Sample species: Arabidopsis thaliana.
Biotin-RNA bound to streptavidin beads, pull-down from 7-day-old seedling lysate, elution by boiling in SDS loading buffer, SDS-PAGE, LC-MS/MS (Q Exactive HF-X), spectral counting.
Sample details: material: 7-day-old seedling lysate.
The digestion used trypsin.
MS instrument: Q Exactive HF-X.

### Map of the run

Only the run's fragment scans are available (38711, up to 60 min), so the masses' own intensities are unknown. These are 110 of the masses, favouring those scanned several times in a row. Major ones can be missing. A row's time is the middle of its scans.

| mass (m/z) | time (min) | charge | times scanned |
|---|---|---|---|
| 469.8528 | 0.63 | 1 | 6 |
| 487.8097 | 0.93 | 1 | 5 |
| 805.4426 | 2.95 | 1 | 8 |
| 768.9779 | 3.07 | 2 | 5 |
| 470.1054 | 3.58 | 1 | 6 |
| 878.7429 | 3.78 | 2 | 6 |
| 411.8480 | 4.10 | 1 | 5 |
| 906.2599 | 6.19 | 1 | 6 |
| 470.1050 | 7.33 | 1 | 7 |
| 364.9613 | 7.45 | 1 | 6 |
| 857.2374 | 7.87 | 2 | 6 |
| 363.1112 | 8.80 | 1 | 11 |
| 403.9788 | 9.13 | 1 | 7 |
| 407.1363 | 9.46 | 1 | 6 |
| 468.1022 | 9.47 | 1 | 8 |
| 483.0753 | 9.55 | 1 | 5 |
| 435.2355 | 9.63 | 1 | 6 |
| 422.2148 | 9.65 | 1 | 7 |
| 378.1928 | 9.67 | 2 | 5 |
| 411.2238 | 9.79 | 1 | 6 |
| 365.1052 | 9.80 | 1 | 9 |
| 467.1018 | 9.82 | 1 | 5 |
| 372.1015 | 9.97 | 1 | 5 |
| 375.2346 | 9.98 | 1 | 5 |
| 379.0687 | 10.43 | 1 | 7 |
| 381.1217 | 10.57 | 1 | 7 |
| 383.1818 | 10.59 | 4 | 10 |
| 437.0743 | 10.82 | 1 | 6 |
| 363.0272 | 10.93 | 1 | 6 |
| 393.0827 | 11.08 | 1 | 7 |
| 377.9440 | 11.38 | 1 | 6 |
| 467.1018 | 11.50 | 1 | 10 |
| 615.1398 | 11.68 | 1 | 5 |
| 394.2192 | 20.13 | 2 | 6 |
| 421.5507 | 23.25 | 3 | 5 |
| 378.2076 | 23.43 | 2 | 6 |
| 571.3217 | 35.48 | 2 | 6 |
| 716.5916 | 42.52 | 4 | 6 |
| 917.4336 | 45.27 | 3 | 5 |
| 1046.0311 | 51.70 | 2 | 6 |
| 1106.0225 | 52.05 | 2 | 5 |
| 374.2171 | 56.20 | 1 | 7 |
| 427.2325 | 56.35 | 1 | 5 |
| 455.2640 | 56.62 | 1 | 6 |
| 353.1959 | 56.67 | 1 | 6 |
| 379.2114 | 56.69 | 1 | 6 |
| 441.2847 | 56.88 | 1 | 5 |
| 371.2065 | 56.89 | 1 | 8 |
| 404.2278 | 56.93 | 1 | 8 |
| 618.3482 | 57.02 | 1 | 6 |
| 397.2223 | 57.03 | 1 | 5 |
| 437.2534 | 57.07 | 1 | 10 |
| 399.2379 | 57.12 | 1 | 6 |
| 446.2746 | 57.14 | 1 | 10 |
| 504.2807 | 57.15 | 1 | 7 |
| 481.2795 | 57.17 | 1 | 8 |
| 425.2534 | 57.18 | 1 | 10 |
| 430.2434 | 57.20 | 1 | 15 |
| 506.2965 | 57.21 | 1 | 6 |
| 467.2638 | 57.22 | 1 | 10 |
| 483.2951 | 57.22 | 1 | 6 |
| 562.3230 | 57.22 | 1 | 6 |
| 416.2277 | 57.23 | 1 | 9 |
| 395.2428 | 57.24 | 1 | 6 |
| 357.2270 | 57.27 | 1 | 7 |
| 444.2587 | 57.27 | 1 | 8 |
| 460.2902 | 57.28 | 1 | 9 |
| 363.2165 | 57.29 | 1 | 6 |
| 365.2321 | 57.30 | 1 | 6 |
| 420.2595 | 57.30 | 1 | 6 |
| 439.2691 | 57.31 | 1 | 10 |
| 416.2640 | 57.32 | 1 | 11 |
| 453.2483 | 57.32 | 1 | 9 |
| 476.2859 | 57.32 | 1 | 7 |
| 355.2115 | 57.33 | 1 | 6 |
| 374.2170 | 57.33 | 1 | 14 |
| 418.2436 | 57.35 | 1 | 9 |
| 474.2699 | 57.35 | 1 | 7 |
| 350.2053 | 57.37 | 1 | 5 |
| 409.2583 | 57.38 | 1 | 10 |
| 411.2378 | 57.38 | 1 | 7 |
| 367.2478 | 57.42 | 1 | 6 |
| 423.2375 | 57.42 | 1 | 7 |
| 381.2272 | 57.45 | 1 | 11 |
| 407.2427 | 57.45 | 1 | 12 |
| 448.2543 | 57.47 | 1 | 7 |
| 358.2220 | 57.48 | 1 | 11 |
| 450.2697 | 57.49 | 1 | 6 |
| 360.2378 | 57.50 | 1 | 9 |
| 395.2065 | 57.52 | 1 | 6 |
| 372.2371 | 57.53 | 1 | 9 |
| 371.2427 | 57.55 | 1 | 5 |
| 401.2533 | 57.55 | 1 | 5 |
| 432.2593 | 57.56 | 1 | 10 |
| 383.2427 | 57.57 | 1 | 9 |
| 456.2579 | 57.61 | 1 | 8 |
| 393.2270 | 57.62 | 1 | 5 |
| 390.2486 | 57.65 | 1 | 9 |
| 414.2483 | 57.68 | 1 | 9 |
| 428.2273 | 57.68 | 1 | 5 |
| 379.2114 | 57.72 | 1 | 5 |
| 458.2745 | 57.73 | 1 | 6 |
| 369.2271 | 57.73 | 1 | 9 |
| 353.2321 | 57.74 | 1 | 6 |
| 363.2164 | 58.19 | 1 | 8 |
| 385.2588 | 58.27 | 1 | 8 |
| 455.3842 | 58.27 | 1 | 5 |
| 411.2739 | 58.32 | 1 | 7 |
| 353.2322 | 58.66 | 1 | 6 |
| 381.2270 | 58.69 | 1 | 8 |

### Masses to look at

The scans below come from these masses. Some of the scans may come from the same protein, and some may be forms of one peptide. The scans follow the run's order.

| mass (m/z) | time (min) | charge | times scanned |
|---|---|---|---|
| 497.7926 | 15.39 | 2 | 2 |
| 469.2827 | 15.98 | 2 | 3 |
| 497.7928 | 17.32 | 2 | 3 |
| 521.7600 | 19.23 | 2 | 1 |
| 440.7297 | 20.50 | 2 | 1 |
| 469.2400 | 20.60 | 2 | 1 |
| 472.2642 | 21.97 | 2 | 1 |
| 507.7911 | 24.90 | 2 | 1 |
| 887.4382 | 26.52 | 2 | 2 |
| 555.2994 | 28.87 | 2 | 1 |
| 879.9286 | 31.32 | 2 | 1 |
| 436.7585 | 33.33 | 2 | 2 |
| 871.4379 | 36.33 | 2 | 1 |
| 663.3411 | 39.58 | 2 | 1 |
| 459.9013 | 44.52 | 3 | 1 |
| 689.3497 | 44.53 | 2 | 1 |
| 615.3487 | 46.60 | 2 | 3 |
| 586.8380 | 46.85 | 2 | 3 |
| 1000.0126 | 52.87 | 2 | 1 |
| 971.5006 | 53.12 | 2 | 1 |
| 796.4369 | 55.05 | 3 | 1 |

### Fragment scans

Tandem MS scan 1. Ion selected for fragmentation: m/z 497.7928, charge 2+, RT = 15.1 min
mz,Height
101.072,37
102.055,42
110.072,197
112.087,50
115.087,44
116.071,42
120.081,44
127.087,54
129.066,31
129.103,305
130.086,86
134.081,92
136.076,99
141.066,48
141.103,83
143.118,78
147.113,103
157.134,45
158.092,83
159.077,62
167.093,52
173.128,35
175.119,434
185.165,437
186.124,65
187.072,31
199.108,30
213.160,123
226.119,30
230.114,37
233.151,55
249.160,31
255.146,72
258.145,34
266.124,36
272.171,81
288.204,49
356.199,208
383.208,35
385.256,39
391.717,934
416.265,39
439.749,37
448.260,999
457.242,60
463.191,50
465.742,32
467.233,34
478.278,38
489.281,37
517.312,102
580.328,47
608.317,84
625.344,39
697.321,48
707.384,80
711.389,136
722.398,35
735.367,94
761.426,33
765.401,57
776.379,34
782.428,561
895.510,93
Best candidate: VLAH(cam)TQIR
Probability: 0.90
Alternatives: nothing close
Fragment assignments:
imm Q: 101.072
imm H: 110.072
imm R-NH3: 112.087
y_1-NH3: 158.092
y_1: 175.119
a_2: 185.165
b_2: 213.160
TQ internal: 230.114
AH(cam) internal: 266.124
y_2: 288.204
y_5++: 356.199
y_6-NH3++: 383.208
y_6++: 391.717
y_3: 416.265
y_7-NH3++: 439.749
y_7++: 448.260
b_4: 478.278
precursor-NH3++: 489.281
y_4: 517.312
b_6: 707.384
y_5: 711.389
y_6-NH3: 765.401
y_6: 782.428
y_7: 895.510

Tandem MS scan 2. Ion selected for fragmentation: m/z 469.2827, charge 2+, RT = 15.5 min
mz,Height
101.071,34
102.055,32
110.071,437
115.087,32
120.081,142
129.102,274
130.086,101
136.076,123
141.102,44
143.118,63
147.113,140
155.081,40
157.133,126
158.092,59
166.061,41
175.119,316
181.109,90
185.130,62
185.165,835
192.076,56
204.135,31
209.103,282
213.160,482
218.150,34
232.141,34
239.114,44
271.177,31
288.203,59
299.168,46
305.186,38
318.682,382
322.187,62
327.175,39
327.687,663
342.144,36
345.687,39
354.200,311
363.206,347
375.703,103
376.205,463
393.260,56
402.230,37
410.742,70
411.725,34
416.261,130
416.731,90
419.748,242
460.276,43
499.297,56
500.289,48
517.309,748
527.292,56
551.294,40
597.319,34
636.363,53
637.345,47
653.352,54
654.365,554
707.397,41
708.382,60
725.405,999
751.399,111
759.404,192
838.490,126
Compared with scan 1, this peptide measures about 57.02 Da lighter. Recurring here: that scan's b_2, y_1, y_2, y_3 and y_4. Shifted by that mass, divided by the ion's charge: that scan's y_5 to 654.365, y_5++ to 327.687, y_6 to 725.405, y_6++ to 363.206, y_7 to 838.490.
Best candidate: VLAHTQIR
Probability: 0.99
Alternatives: nothing close
Fragment assignments:
imm Q: 101.071
imm H: 110.071
LA-CO internal: 157.133
y_1-NH3: 158.092
y_1: 175.119
AH-CO internal: 181.109
LA internal: 185.130
a_2: 185.165
AH internal: 209.103
b_2: 213.160
HT internal: 239.114
y_2-NH3: 271.177
y_2: 288.203
y_5-H2O++: 318.682
LAH internal: 322.187
y_5++: 327.687
y_6-H2O++: 354.200
y_6++: 363.206
y_7-H2O++: 410.742
y_3: 416.261
y_7++: 419.748
precursor-H2O++: 460.276
y_4-H2O: 499.297
y_4: 517.309
y_5-H2O: 636.363
y_5-NH3: 637.345
y_5: 654.365
y_6-H2O: 707.397
y_6-NH3: 708.382
y_6: 725.405
y_7: 838.490

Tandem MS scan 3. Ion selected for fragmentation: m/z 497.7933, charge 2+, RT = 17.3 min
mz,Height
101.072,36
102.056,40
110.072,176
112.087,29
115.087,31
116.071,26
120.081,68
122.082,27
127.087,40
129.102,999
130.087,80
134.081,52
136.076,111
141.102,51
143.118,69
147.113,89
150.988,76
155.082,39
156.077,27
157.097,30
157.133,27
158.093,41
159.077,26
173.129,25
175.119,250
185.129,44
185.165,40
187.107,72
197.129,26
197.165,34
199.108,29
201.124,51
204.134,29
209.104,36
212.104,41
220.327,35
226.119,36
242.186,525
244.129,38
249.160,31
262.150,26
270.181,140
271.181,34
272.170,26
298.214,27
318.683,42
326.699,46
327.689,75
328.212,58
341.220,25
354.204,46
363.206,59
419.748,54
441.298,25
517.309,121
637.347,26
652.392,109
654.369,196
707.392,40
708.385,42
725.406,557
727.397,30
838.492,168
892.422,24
Against scan 2, this peptide measures about 57.02 Da heavier. The peaks in common include that scan's y_1, y_4, y_5, y_5++, y_6, y_6++, y_7 and y_7++. Shifted by that mass: that scan's b_2 to 270.181.
Best candidate: (cam)-VLAHTQIR
Probability: 0.80
Alternatives: nothing close
Fragment assignments:
imm Q: 101.072
imm H: 110.072
imm R-NH3: 112.087
a_1: 129.102
b_1: 157.097
LA-CO internal: 157.133
y_1-NH3: 158.093
y_1: 175.119
LA internal: 185.129
AH internal: 209.104
a_2: 242.186
b_2: 270.181
y_5-H2O++: 318.683
y_5++: 327.689
b_3: 341.220
y_6-H2O++: 354.204
y_6++: 363.206
y_7++: 419.748
y_4: 517.309
y_5-NH3: 637.347
y_5: 654.369
y_6-NH3: 708.385
y_6: 725.406
y_7: 838.492

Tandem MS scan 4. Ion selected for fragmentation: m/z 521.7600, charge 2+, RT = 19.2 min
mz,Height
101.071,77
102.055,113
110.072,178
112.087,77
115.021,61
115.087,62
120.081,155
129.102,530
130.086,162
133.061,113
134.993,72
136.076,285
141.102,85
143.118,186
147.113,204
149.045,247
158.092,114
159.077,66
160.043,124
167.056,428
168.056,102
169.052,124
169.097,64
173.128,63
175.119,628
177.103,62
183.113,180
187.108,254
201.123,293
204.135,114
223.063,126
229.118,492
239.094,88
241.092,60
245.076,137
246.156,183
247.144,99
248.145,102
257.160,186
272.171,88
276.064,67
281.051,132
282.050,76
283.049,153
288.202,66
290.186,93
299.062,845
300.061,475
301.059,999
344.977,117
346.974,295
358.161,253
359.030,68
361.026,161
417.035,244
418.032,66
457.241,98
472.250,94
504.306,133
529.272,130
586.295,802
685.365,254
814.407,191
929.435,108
Best candidate: LDEVGGPEAR
Probability: 0.99
Alternatives: nothing close
Fragment assignments:
imm E: 102.055
imm R-NH3: 112.087
y_1-NH3: 158.092
y_1: 175.119
a_2: 201.123
b_2: 229.118
y_2: 246.156
b_3: 358.161
y_4: 472.250
y_5: 529.272
y_6: 586.295
y_7: 685.365
y_8: 814.407
y_9: 929.435

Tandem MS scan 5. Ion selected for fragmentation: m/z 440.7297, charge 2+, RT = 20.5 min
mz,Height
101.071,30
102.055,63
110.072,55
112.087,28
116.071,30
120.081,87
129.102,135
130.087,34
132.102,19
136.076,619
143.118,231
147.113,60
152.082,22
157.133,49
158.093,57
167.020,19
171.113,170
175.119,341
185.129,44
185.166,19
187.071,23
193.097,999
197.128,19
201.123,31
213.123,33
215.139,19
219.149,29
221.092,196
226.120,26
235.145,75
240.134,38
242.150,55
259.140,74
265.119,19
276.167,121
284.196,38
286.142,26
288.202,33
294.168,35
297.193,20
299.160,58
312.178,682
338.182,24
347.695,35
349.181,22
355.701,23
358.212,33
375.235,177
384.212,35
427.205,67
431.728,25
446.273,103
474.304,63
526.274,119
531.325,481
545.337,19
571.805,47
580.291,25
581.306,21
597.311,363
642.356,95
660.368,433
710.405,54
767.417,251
Best candidate: GYEGVVTR
Probability: 0.99
Alternatives: nothing close
Fragment assignments:
imm E: 102.055
imm R-NH3: 112.087
imm Y: 136.076
y_1-NH3: 158.093
y_1: 175.119
EG internal: 187.071
a_2: 193.097
VT internal: 201.123
b_2: 221.092
y_2-NH3: 259.140
y_2: 276.167
EGV internal: 286.142
y_3-NH3: 358.212
y_3: 375.235
precursor-H2O++: 431.728
y_4: 474.304
y_5: 531.325
y_6-H2O: 642.356
y_6: 660.368

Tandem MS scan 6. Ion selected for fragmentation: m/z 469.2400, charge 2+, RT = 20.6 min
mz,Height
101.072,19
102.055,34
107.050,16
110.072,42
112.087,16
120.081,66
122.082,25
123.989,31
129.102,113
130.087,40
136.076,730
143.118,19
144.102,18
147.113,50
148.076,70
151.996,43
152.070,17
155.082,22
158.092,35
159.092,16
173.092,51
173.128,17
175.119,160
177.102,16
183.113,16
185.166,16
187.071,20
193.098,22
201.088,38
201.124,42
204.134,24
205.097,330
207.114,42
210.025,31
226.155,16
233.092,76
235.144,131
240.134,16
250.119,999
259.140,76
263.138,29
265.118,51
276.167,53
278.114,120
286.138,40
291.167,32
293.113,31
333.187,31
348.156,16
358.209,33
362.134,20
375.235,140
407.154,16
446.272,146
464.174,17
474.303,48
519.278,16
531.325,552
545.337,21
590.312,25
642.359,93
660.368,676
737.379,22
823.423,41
Compared with scan 5, the neutral mass is about 57.02 Da heavier. Recurring here: scan 5's y_1, y_2, y_3, y_4, y_5 and y_6. Shifted by that mass: that scan's b_2 to 278.114.
Best candidate: (cam)-GYEGVVTR
Probability: 0.70
Alternatives: nothing close
Fragment assignments:
imm E: 102.055
imm R-NH3: 112.087
imm Y: 136.076
y_1-NH3: 158.092
VT-CO internal: 173.128
y_1: 175.119
VT-H2O internal: 183.113
EG internal: 187.071
VT internal: 201.124
a_2: 250.119
y_2-NH3: 259.140
YE-CO internal: 265.118
y_2: 276.167
b_2: 278.114
EGV internal: 286.138
YE internal: 293.113
y_3-NH3: 358.209
y_3: 375.235
b_3: 407.154
b_4: 464.174
y_4: 474.303
y_5: 531.325
y_6-H2O: 642.359
y_6: 660.368

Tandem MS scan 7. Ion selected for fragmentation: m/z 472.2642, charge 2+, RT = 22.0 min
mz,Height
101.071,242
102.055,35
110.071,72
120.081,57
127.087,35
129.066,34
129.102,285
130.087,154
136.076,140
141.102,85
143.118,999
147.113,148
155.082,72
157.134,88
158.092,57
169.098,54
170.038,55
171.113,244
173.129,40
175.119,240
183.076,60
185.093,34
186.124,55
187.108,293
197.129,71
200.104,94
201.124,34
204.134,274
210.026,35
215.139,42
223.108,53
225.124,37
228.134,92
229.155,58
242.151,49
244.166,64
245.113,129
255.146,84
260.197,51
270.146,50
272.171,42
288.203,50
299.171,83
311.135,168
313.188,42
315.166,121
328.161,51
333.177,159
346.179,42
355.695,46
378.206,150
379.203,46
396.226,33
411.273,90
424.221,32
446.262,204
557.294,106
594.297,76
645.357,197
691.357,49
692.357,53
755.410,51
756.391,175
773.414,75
Best candidate: GIQAQLE(cam)K
Probability: 0.60
Alternatives: GIQAQLEK(cam), probability 0.10
Fragment assignments (top candidate):
imm Q: 101.071
y_1-H2O: 129.102
y_1-NH3: 130.087
a_2: 143.118
y_1: 147.113
b_2: 171.113
QA internal: 200.104
IQ internal: 242.151
b_3: 299.171
IQA internal: 313.188
y_2-H2O: 315.166
QAQ internal: 328.161
y_2: 333.177
y_6-H2O++: 378.206
y_3: 446.262
y_4-NH3: 557.294
y_5: 645.357
y_6-H2O: 755.410
y_6-NH3: 756.391
y_6: 773.414

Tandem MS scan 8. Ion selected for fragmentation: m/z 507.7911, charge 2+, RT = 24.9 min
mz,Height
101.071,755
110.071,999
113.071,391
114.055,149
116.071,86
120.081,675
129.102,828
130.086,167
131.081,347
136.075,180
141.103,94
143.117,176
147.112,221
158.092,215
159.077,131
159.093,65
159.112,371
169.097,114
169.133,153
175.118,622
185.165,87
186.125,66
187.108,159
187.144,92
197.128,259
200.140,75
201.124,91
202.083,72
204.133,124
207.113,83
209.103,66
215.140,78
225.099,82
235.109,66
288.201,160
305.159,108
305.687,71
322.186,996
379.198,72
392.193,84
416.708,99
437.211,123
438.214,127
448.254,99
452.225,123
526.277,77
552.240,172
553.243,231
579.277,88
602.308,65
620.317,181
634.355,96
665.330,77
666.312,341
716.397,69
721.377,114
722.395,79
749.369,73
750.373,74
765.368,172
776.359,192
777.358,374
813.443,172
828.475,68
Best candidate: SVFAHAVVGK
Probability: 0.90
Alternatives: nothing close
Fragment assignments:
imm H: 110.071
imm F: 120.081
y_1-H2O: 129.102
y_1-NH3: 130.086
y_1: 147.112
a_2: 159.112
b_2-H2O: 169.097
y_2-H2O: 186.125
b_2: 187.108
y_2: 204.133
y_6++: 305.687
y_8: 828.475

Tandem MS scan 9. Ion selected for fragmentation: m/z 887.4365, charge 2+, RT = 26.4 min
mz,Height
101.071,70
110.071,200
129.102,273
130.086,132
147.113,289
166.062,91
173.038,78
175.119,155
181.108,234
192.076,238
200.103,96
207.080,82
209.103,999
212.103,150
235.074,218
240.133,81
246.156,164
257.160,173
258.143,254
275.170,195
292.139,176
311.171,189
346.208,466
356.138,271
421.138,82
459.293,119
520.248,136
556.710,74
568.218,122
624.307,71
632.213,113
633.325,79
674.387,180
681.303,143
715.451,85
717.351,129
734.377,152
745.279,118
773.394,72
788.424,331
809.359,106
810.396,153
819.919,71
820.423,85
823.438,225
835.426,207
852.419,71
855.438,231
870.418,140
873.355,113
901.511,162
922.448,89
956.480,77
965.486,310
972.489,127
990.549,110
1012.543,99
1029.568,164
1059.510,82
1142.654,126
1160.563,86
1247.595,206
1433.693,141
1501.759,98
Best candidate: AHM(ox)M(ox)EIQINGGTIAQK
Probability: 0.99
Alternatives: nothing close
Fragment assignments:
imm Q: 101.071
imm H: 110.071
y_1-H2O: 129.102
y_1-NH3: 130.086
y_1: 147.113
a_2: 181.108
AQ internal: 200.103
b_2: 209.103
y_2-H2O: 257.160
y_2-NH3: 258.143
y_2: 275.170
b_3-CH4SO: 292.139
y_3: 346.208
b_3: 356.138
y_4: 459.293
b_5-CH4SO: 568.218
b_5: 632.213
y_7: 674.387
b_6-CH4SO: 681.303
y_8: 788.424
b_7-CH4SO: 809.359
precursor-CH4SO++: 855.438
b_7: 873.355
y_9: 901.511
b_8-CH4SO: 922.448
y_10-NH3: 1012.543
y_10: 1029.568
y_11: 1142.654
y_14-CH4SO: 1501.759

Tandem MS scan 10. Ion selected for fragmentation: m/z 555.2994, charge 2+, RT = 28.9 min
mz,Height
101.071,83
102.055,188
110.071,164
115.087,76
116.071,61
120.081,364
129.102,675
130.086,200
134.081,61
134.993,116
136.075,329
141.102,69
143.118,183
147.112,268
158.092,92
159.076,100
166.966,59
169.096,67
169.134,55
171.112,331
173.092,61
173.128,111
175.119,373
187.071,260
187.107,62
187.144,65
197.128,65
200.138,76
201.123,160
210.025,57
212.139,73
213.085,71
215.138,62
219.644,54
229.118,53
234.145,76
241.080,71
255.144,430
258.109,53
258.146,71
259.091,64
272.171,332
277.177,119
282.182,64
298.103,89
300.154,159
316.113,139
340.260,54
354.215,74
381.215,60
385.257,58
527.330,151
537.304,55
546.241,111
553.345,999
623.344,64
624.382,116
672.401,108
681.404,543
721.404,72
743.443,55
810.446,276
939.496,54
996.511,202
Best candidate: LGEEGAPAIPR
Probability: 0.99
Alternatives: nothing close
Fragment assignments:
imm E: 102.055
AP-CO internal: 141.102
a_2: 143.118
y_1-NH3: 158.092
GE-CO internal: 159.076
AP internal: 169.096
b_2: 171.112
y_1: 175.119
GE internal: 187.071
EE-H2O internal: 241.080
y_2-NH3: 255.144
EGA internal: 258.109
EE internal: 259.091
y_2: 272.171
y_5++: 277.177
PAI internal: 282.182
GEE-H2O internal: 298.103
b_3: 300.154
GEE internal: 316.113
y_3: 385.257
y_5: 553.345
y_6: 624.382
y_7: 681.404
y_8: 810.446
y_9: 939.496
y_10: 996.511

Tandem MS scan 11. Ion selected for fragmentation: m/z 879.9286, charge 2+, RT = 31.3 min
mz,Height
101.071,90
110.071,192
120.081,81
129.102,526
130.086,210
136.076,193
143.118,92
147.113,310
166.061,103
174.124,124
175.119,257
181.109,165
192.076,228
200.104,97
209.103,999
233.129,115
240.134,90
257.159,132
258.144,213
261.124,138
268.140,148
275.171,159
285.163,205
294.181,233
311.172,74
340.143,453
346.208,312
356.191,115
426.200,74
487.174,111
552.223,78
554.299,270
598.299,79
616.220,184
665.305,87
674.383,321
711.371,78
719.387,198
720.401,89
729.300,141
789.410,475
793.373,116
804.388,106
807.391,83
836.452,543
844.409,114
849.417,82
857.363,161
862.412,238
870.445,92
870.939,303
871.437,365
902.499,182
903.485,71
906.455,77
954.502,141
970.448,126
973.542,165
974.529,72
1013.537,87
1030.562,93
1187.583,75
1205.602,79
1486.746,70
Compared with scan 9, this peptide measures about 15.02 Da lighter. Shared peaks include that scan's b_2, y_1, y_2, y_3 and y_7.
Best candidate: AHMM(ox)EIQIN(deam)GGTIAQK
Probability: 0.99
Alternatives: nothing close
Fragment assignments:
imm Q: 101.071
imm H: 110.071
y_1-H2O: 129.102
y_1-NH3: 130.086
y_1: 147.113
a_2: 181.109
AQ internal: 200.104
b_2: 209.103
y_2-H2O: 257.159
y_2-NH3: 258.144
y_2: 275.171
b_3: 340.143
y_3: 346.208
b_4: 487.174
b_5-CH4SO: 552.223
b_5: 616.220
b_6-CH4SO: 665.305
y_7: 674.383
b_6: 729.300
y_8: 789.410
y_15++: 844.409
b_7: 857.363
y_9: 902.499
b_8-CH4SO: 906.455
b_8: 970.448

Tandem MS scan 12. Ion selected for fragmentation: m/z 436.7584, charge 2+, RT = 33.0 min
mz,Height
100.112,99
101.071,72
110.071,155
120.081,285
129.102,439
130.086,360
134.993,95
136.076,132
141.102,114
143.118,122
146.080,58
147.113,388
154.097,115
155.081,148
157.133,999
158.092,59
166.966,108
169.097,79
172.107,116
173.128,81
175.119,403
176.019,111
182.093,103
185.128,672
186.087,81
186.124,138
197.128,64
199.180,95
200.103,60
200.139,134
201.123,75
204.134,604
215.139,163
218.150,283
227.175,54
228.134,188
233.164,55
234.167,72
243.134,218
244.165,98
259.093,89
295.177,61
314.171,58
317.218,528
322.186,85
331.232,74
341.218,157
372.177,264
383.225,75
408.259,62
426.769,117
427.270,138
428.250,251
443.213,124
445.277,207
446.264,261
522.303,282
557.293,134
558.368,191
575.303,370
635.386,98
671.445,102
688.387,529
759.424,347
Best candidate: LALEE(cam)IK
Probability: 0.20
Alternatives: LALEEIK(cam), probability 0.05
Fragment assignments (top candidate):
y_1-H2O: 129.102
y_1-NH3: 130.086
y_1: 147.113
a_2: 157.133
b_2: 185.128
ALE internal: 314.171
y_3-H2O: 428.250
y_3: 446.264
y_4-H2O: 557.293
y_4: 575.303
y_5: 688.387
y_6: 759.424

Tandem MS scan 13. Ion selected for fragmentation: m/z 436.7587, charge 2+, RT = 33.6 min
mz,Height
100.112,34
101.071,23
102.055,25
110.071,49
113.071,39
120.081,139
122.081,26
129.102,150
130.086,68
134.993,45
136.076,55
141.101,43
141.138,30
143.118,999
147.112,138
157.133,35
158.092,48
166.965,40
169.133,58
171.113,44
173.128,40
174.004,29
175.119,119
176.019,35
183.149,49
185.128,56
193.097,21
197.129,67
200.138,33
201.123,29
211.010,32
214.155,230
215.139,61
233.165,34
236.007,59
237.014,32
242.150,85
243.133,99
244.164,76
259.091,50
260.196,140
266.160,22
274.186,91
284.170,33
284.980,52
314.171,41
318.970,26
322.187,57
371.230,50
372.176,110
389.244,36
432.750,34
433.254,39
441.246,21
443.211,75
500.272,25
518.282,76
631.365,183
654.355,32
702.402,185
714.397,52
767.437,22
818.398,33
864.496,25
Best candidate: (cam)-LALEEIK
Probability: 0.90
Alternatives: nothing close
Fragment assignments:
imm E: 102.055
y_1-H2O: 129.102
y_1-NH3: 130.086
a_1: 143.118
y_1: 147.112
AL-CO internal: 157.133
b_1: 171.113
AL internal: 185.128
a_2: 214.155
LE-CO internal: 215.139
b_2: 242.150
LE internal: 243.133
EE internal: 259.091
y_2: 260.196
ALE internal: 314.171
y_3-H2O: 371.230
LEE internal: 372.176
ALEE internal: 443.211
y_4-H2O: 500.272
y_4: 518.282
y_5: 631.365
y_6: 702.402

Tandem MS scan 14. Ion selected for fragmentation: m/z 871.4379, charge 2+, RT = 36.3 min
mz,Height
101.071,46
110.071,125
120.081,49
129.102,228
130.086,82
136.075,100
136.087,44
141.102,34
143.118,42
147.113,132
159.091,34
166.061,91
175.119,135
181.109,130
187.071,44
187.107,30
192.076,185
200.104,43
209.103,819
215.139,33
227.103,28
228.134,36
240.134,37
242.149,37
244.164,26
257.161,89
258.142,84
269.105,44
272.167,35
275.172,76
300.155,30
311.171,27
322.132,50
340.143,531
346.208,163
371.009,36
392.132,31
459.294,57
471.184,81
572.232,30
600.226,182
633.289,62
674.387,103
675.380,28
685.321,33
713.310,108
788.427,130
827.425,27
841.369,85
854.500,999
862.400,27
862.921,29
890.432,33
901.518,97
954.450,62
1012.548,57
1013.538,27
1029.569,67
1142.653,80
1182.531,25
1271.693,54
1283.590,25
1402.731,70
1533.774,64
Against scan 9, this peptide measures about 32.00 Da lighter. Recurring here: that scan's y_2, y_3, y_4, y_7, y_8, y_9, y_10 and y_11. Moved by the same mass: scan 9's b_5 to 600.226, b_7 to 841.369.
Best candidate: AHMMEIQINGGTIAQK
Probability: 0.99
Alternatives: nothing close
Fragment assignments:
imm Q: 101.071
imm H: 110.071
y_1-H2O: 129.102
y_1-NH3: 130.086
y_1: 147.113
a_2: 181.109
AQ internal: 200.104
b_2: 209.103
TI internal: 215.139
IN internal: 228.134
IQ internal: 242.149
y_2-H2O: 257.161
y_2-NH3: 258.142
HM internal: 269.105
y_2: 275.172
b_3-H2O: 322.132
b_3: 340.143
y_3: 346.208
MME internal: 392.132
y_4: 459.294
b_4: 471.184
a_5: 572.232
b_5: 600.226
b_12-H2O++: 633.289
y_7: 674.387
b_6: 713.310
y_8: 788.427
b_7: 841.369
precursor-NH3++: 862.921
y_9: 901.518
b_8: 954.450
y_10-NH3: 1012.548
y_10: 1029.569
y_11: 1142.653
b_11: 1182.531
y_12: 1271.693
b_12: 1283.590
y_13: 1402.731
y_14: 1533.774

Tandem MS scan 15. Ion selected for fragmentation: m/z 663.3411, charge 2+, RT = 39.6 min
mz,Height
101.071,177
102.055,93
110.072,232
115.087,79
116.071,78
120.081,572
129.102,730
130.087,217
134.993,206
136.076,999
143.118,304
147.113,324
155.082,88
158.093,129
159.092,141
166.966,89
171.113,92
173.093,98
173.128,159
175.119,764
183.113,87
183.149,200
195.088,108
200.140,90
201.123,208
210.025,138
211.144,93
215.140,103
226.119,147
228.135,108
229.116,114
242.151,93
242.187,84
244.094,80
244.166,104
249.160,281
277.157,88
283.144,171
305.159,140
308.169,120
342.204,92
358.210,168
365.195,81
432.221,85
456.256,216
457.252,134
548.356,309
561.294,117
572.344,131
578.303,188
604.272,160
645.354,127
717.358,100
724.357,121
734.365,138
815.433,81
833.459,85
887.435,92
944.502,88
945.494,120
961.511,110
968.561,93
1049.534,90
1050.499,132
Best candidate: LYSFGGELTPNK
Probability: 0.90
Alternatives: nothing close
Fragment assignments:
imm E: 102.055
imm F: 120.081
y_1-H2O: 129.102
y_1-NH3: 130.087
imm Y: 136.076
y_1: 147.113
GGE internal: 244.094
a_2: 249.160
b_2: 277.157
y_3: 358.210
y_5: 572.344
y_8: 815.433
y_10: 1049.534

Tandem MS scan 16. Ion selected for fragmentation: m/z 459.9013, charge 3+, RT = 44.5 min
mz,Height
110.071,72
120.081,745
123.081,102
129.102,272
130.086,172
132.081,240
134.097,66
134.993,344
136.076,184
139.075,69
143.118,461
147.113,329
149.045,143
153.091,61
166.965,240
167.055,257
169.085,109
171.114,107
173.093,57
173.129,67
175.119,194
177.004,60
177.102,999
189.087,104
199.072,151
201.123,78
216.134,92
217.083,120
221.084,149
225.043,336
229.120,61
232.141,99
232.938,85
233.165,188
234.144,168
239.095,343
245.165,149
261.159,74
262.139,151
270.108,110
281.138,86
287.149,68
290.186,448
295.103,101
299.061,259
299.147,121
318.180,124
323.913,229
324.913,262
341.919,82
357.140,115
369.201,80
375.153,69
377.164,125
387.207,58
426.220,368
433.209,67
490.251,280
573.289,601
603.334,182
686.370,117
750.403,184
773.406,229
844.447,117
Best candidate: (cam)-FIDTASIFGHGR
Probability: 0.60
Alternatives: FID(cam)TASIFGHGR, probability 0.10
Fragment assignments (top candidate):
imm H: 110.071
imm F: 120.081
y_1: 175.119
a_1: 177.102
y_2: 232.141
y_5++: 287.149
a_2: 290.186
b_2: 318.180
y_3: 369.201
DTAS internal: 375.153
y_7++: 387.207
y_4: 426.220
b_3: 433.209
y_5: 573.289
y_6: 686.370
y_7: 773.406
y_8: 844.447

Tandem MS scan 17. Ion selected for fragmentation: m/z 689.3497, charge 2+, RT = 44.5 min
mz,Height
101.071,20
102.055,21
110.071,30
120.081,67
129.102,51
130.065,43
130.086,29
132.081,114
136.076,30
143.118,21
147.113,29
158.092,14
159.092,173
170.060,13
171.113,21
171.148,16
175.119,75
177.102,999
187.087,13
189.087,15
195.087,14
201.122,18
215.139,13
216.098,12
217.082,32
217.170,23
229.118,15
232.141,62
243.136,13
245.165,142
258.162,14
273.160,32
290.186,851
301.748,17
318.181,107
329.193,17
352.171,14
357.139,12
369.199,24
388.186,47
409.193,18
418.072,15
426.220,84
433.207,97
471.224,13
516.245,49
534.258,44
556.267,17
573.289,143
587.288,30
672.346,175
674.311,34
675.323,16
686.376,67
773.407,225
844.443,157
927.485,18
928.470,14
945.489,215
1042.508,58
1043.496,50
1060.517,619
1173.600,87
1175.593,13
Best candidate: (cam)-FIDTASIFGHGR
Probability: 0.85
Alternatives: nothing close
Fragment assignments:
imm H: 110.071
imm F: 120.081
y_1-NH3: 158.092
y_1: 175.119
a_1: 177.102
DT-CO internal: 189.087
GH internal: 195.087
SI internal: 201.122
DT internal: 217.082
ID internal: 229.118
y_2: 232.141
a_2: 290.186
b_2: 318.181
y_3-NH3: 352.171
y_3: 369.199
y_4-NH3: 409.193
y_4: 426.220
b_3: 433.207
b_4-H2O: 516.245
b_4: 534.258
y_5-NH3: 556.267
y_5: 573.289
b_5-H2O: 587.288
b_6-H2O: 674.311
y_6: 686.376
y_7: 773.407
y_8: 844.443
y_9-H2O: 927.485
y_9-NH3: 928.470
y_9: 945.489
y_10-H2O: 1042.508
y_10-NH3: 1043.496
y_10: 1060.517
y_11: 1173.600

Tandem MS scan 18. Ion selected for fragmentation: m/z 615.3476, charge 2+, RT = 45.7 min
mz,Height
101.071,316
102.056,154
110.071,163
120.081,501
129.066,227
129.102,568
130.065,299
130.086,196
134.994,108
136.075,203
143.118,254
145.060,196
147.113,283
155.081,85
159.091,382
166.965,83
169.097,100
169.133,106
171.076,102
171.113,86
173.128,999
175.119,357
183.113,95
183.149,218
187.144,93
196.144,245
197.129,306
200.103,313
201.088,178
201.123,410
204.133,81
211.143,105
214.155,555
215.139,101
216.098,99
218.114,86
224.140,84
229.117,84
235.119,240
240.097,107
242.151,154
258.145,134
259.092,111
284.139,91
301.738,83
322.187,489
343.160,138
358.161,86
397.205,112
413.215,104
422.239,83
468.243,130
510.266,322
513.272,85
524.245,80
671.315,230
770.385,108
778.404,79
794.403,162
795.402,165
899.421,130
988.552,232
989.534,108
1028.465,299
Best candidate: QIPIE(cam)AVFQK
Probability: 0.40
Alternatives: nothing close
Fragment assignments:
a_1: 101.071
imm F: 120.081
y_1-H2O: 129.102
y_1-NH3: 130.086
y_1: 147.113
a_2: 214.155
b_2-H2O: 224.140
b_2: 242.151
y_2-NH3: 258.145
PIE(cam) internal: 397.205
y_3: 422.239
PIE(cam)A internal: 468.243
y_6: 778.404
y_8: 988.552

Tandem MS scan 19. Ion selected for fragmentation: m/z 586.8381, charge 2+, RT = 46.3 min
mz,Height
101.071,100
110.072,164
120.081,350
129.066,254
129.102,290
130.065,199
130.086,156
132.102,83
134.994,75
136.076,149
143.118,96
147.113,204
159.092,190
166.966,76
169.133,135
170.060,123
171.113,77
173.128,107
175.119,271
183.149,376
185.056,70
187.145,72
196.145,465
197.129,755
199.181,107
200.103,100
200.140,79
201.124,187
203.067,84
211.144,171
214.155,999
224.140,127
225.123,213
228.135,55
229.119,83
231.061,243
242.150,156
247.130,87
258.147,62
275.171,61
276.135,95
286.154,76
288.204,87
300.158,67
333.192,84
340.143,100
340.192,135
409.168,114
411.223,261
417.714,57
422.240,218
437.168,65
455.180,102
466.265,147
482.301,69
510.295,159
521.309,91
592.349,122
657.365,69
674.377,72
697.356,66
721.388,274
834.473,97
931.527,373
Best candidate: QIPIEAVFQK
Probability: 0.99
Alternatives: nothing close
Fragment assignments:
a_1: 101.071
imm F: 120.081
y_1-H2O: 129.102
y_1-NH3: 130.086
y_1: 147.113
a_2: 214.155
b_2-H2O: 224.140
b_2-NH3: 225.123
b_2: 242.150
y_2-NH3: 258.147
y_2: 275.171
EAV internal: 300.158
PIEA internal: 411.223
y_3: 422.240
y_8++: 466.265
PIEAV internal: 510.295
y_4: 521.309
y_5: 592.349
PIEAVF internal: 657.365
y_6: 721.388
y_7: 834.473
y_8: 931.527

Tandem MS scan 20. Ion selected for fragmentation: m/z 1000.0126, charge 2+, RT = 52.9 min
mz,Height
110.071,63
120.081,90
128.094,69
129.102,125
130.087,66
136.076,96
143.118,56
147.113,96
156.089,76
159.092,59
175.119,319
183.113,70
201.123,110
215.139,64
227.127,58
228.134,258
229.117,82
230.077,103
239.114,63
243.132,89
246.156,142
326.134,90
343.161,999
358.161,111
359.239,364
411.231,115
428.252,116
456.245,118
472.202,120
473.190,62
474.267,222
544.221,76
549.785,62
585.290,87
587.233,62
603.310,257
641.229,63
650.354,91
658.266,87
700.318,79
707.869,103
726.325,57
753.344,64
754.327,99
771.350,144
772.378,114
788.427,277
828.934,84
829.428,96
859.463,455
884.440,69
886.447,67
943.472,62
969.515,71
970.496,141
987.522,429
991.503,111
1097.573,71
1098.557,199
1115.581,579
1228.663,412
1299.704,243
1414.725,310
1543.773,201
Best candidate: LNDLEDALQQAK(cam)EDLAR
Probability: 0.85
Alternatives: nothing close
Fragment assignments:
y_1: 175.119
DL-CO internal: 201.123
LE-CO internal: 215.139
b_2: 228.134
DL internal: 229.117
ND internal: 230.077
LE internal: 243.132
y_2: 246.156
b_3-NH3: 326.134
b_3: 343.161
DLE internal: 358.161
y_3: 359.239
a_4: 428.252
b_4: 456.245
NDLE internal: 472.202
DLED internal: 473.190
y_4: 474.267
y_9-NH3++: 549.785
b_5: 585.290
y_5: 603.310
y_11++: 650.354
b_6: 700.318
y_12++: 707.869
b_7-H2O: 753.344
b_7-NH3: 754.327
b_7: 771.350
y_6: 788.427
y_14++: 828.934
y_7: 859.463
b_8: 884.440
y_15++: 886.447
y_16++: 943.472
y_8-H2O: 969.515
y_8-NH3: 970.496
y_8: 987.522
precursor-NH3++: 991.503
y_9-H2O: 1097.573
y_9-NH3: 1098.557
y_9: 1115.581
y_10: 1228.663
y_11: 1299.704
y_12: 1414.725
y_13: 1543.773

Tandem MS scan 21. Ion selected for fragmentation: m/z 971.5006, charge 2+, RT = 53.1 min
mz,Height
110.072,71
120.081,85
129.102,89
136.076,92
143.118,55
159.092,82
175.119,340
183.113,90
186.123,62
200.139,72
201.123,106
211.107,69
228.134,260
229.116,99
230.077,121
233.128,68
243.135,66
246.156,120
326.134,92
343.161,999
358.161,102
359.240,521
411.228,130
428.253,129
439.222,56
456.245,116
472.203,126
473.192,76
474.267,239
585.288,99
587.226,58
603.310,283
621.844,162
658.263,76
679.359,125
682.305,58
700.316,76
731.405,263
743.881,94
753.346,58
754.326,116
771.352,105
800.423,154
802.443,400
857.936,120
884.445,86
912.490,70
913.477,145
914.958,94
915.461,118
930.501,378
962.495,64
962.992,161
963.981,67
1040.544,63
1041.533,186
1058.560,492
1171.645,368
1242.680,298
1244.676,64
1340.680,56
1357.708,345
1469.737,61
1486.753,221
Compared with scan 20, this peptide measures about 57.02 Da lighter. The peaks in common include scan 20's b_6, b_7, b_8, y_1, y_2, y_3, y_4 and y_5. Moved by the same mass: scan 20's y_6 to 731.405, y_7 to 802.443, y_8 to 930.501, y_9 to 1058.560, y_10 to 1171.645.
Best candidate: LNDLEDALQQAKEDLAR
Probability: 0.99
Alternatives: nothing close
Fragment assignments:
y_1: 175.119
a_2: 200.139
b_2-NH3: 211.107
b_2: 228.134
ND internal: 230.077
LE internal: 243.135
y_2: 246.156
b_3-NH3: 326.134
b_3: 343.161
DLE internal: 358.161
y_3: 359.240
a_4: 428.253
b_4-NH3: 439.222
b_4: 456.245
NDLE internal: 472.203
y_4: 474.267
b_5: 585.288
y_5: 603.310
y_11++: 621.844
y_12++: 679.359
b_6-H2O: 682.305
b_6: 700.316
y_6: 731.405
y_13++: 743.881
b_7-H2O: 753.346
b_7-NH3: 754.326
b_7: 771.352
y_14++: 800.423
y_7: 802.443
y_15++: 857.936
b_8: 884.445
y_8-H2O: 912.490
y_8-NH3: 913.477
y_16++: 914.958
y_16++ isotope: 915.461
y_8: 930.501
precursor-H2O++: 962.495
precursor-NH3++: 962.992
y_9-H2O: 1040.544
y_9-NH3: 1041.533
y_9: 1058.560
y_10: 1171.645
y_11: 1242.680
y_12-NH3: 1340.680
y_12: 1357.708
y_13-NH3: 1469.737
y_13: 1486.753

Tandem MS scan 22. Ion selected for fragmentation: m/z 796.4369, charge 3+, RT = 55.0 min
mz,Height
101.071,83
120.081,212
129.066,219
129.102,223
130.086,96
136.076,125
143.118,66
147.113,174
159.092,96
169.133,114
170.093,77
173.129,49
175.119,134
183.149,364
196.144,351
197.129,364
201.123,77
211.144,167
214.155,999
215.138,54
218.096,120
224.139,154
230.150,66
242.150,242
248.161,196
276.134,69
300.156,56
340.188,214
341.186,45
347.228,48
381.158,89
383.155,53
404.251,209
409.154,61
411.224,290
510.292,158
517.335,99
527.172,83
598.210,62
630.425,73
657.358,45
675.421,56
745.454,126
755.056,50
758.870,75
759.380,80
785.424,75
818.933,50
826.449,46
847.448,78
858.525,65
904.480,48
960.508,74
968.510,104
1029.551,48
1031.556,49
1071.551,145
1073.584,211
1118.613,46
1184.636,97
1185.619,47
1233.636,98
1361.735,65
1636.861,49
Relative to scan 19, the neutral mass is about 1214.63 Da heavier. Recurring here: that scan's b_2 and y_1. Moved by the same mass, divided by the ion's charge: scan 19's y_3 to 1636.861 (y_14 here), y_8++ to 1073.584 (y_19++ here).
Best candidate: QIPIEAVFQKDEMIDIIGVTK
Probability: 0.99
Alternatives: nothing close
Fragment assignments:
a_1: 101.071
imm F: 120.081
y_1-H2O: 129.102
y_1-NH3: 130.086
y_1: 147.113
VT-CO internal: 173.129
IP-CO internal: 183.149
VT internal: 201.123
IP internal: 211.144
a_2: 214.155
b_2-H2O: 224.139
y_2-H2O: 230.150
b_2: 242.150
y_2: 248.161
FQ internal: 276.134
EAV internal: 300.156
PIE internal: 340.188
y_3: 347.228
y_4: 404.251
PIEA internal: 411.224
PIEAV internal: 510.292
y_5: 517.335
y_6: 630.425
PIEAVF internal: 657.358
y_14++: 818.933
y_8: 858.525
y_17++: 968.510
y_19++: 1073.584
y_10: 1118.613
y_11: 1233.636
y_12: 1361.735
y_14: 1636.861

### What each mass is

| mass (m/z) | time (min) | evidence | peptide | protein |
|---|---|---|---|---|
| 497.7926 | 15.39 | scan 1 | VLAH(cam)TQIR | ARP1 (or a close relative) |
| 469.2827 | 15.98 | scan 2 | VLAHTQIR | ARP1 (or a close relative) |
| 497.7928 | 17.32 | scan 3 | (cam)-VLAHTQIR (uncertain) | ARP1 (or a close relative), if the peptide is right |
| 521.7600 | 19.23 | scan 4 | LDEVGGPEAR | ESP |
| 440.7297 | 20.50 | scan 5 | GYEGVVTR | ARP1 (or a close relative) |
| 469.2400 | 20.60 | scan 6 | (cam)-GYEGVVTR (uncertain) | ARP1 (or a close relative), if the peptide is right |
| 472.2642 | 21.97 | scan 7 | GIQAQLE(cam)K (uncertain) | ARP1, if the peptide is right |
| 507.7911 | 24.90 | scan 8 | SVFAHAVVGK | ESP |
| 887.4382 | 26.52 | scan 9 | AHM(ox)M(ox)EIQINGGTIAQK | ARP1 |
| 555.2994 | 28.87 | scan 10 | LGEEGAPAIPR | ESP |
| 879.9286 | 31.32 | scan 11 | AHMM(ox)EIQIN(deam)GGTIAQK | ARP1 |
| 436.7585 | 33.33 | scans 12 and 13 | (cam)-LALEEIK | ARP1 |
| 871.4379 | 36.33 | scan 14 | AHMMEIQINGGTIAQK | ARP1 |
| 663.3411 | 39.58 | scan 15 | LYSFGGELTPNK | ESP |
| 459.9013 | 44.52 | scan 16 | (cam)-FIDTASIFGHGR (uncertain) | ARP1, if the peptide is right |
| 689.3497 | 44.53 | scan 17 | (cam)-FIDTASIFGHGR | ARP1 |
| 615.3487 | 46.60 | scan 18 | QIPIE(cam)AVFQK (only a guess) | ARP1, if the peptide is right |
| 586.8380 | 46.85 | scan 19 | QIPIEAVFQK | ARP1 |
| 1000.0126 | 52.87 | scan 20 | LNDLEDALQQAK(cam)EDLAR | - |
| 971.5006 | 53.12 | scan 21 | LNDLEDALQQAKEDLAR | - |
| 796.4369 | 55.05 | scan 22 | QIPIEAVFQKDEMIDIIGVTK | ARP1 |

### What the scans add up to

- Scans 1, 2, 5, 9, 11, 13, 14, 17, 19 and 22: 7 peptides of Large ribosomal subunit protein uL3z (ARP1, P17094). These scans cover residues 162-169, 179-194, 205-225, 228-235, 353-359 and 362-373 of its 389 residues. 2 of the peptides could also come from a close relative. Scans 3, 6, 7, 12, 16 and 18 may belong here too.
- Scans 4, 8, 10 and 15: 4 peptides of N-(sulfonatooxy)alkenimidothioic acid sulfate-lyase (epithionitrile-forming) (ESP, Q8RY71). These scans cover residues 35-46, 119-128, 243-252 and 291-301 of its 341 residues.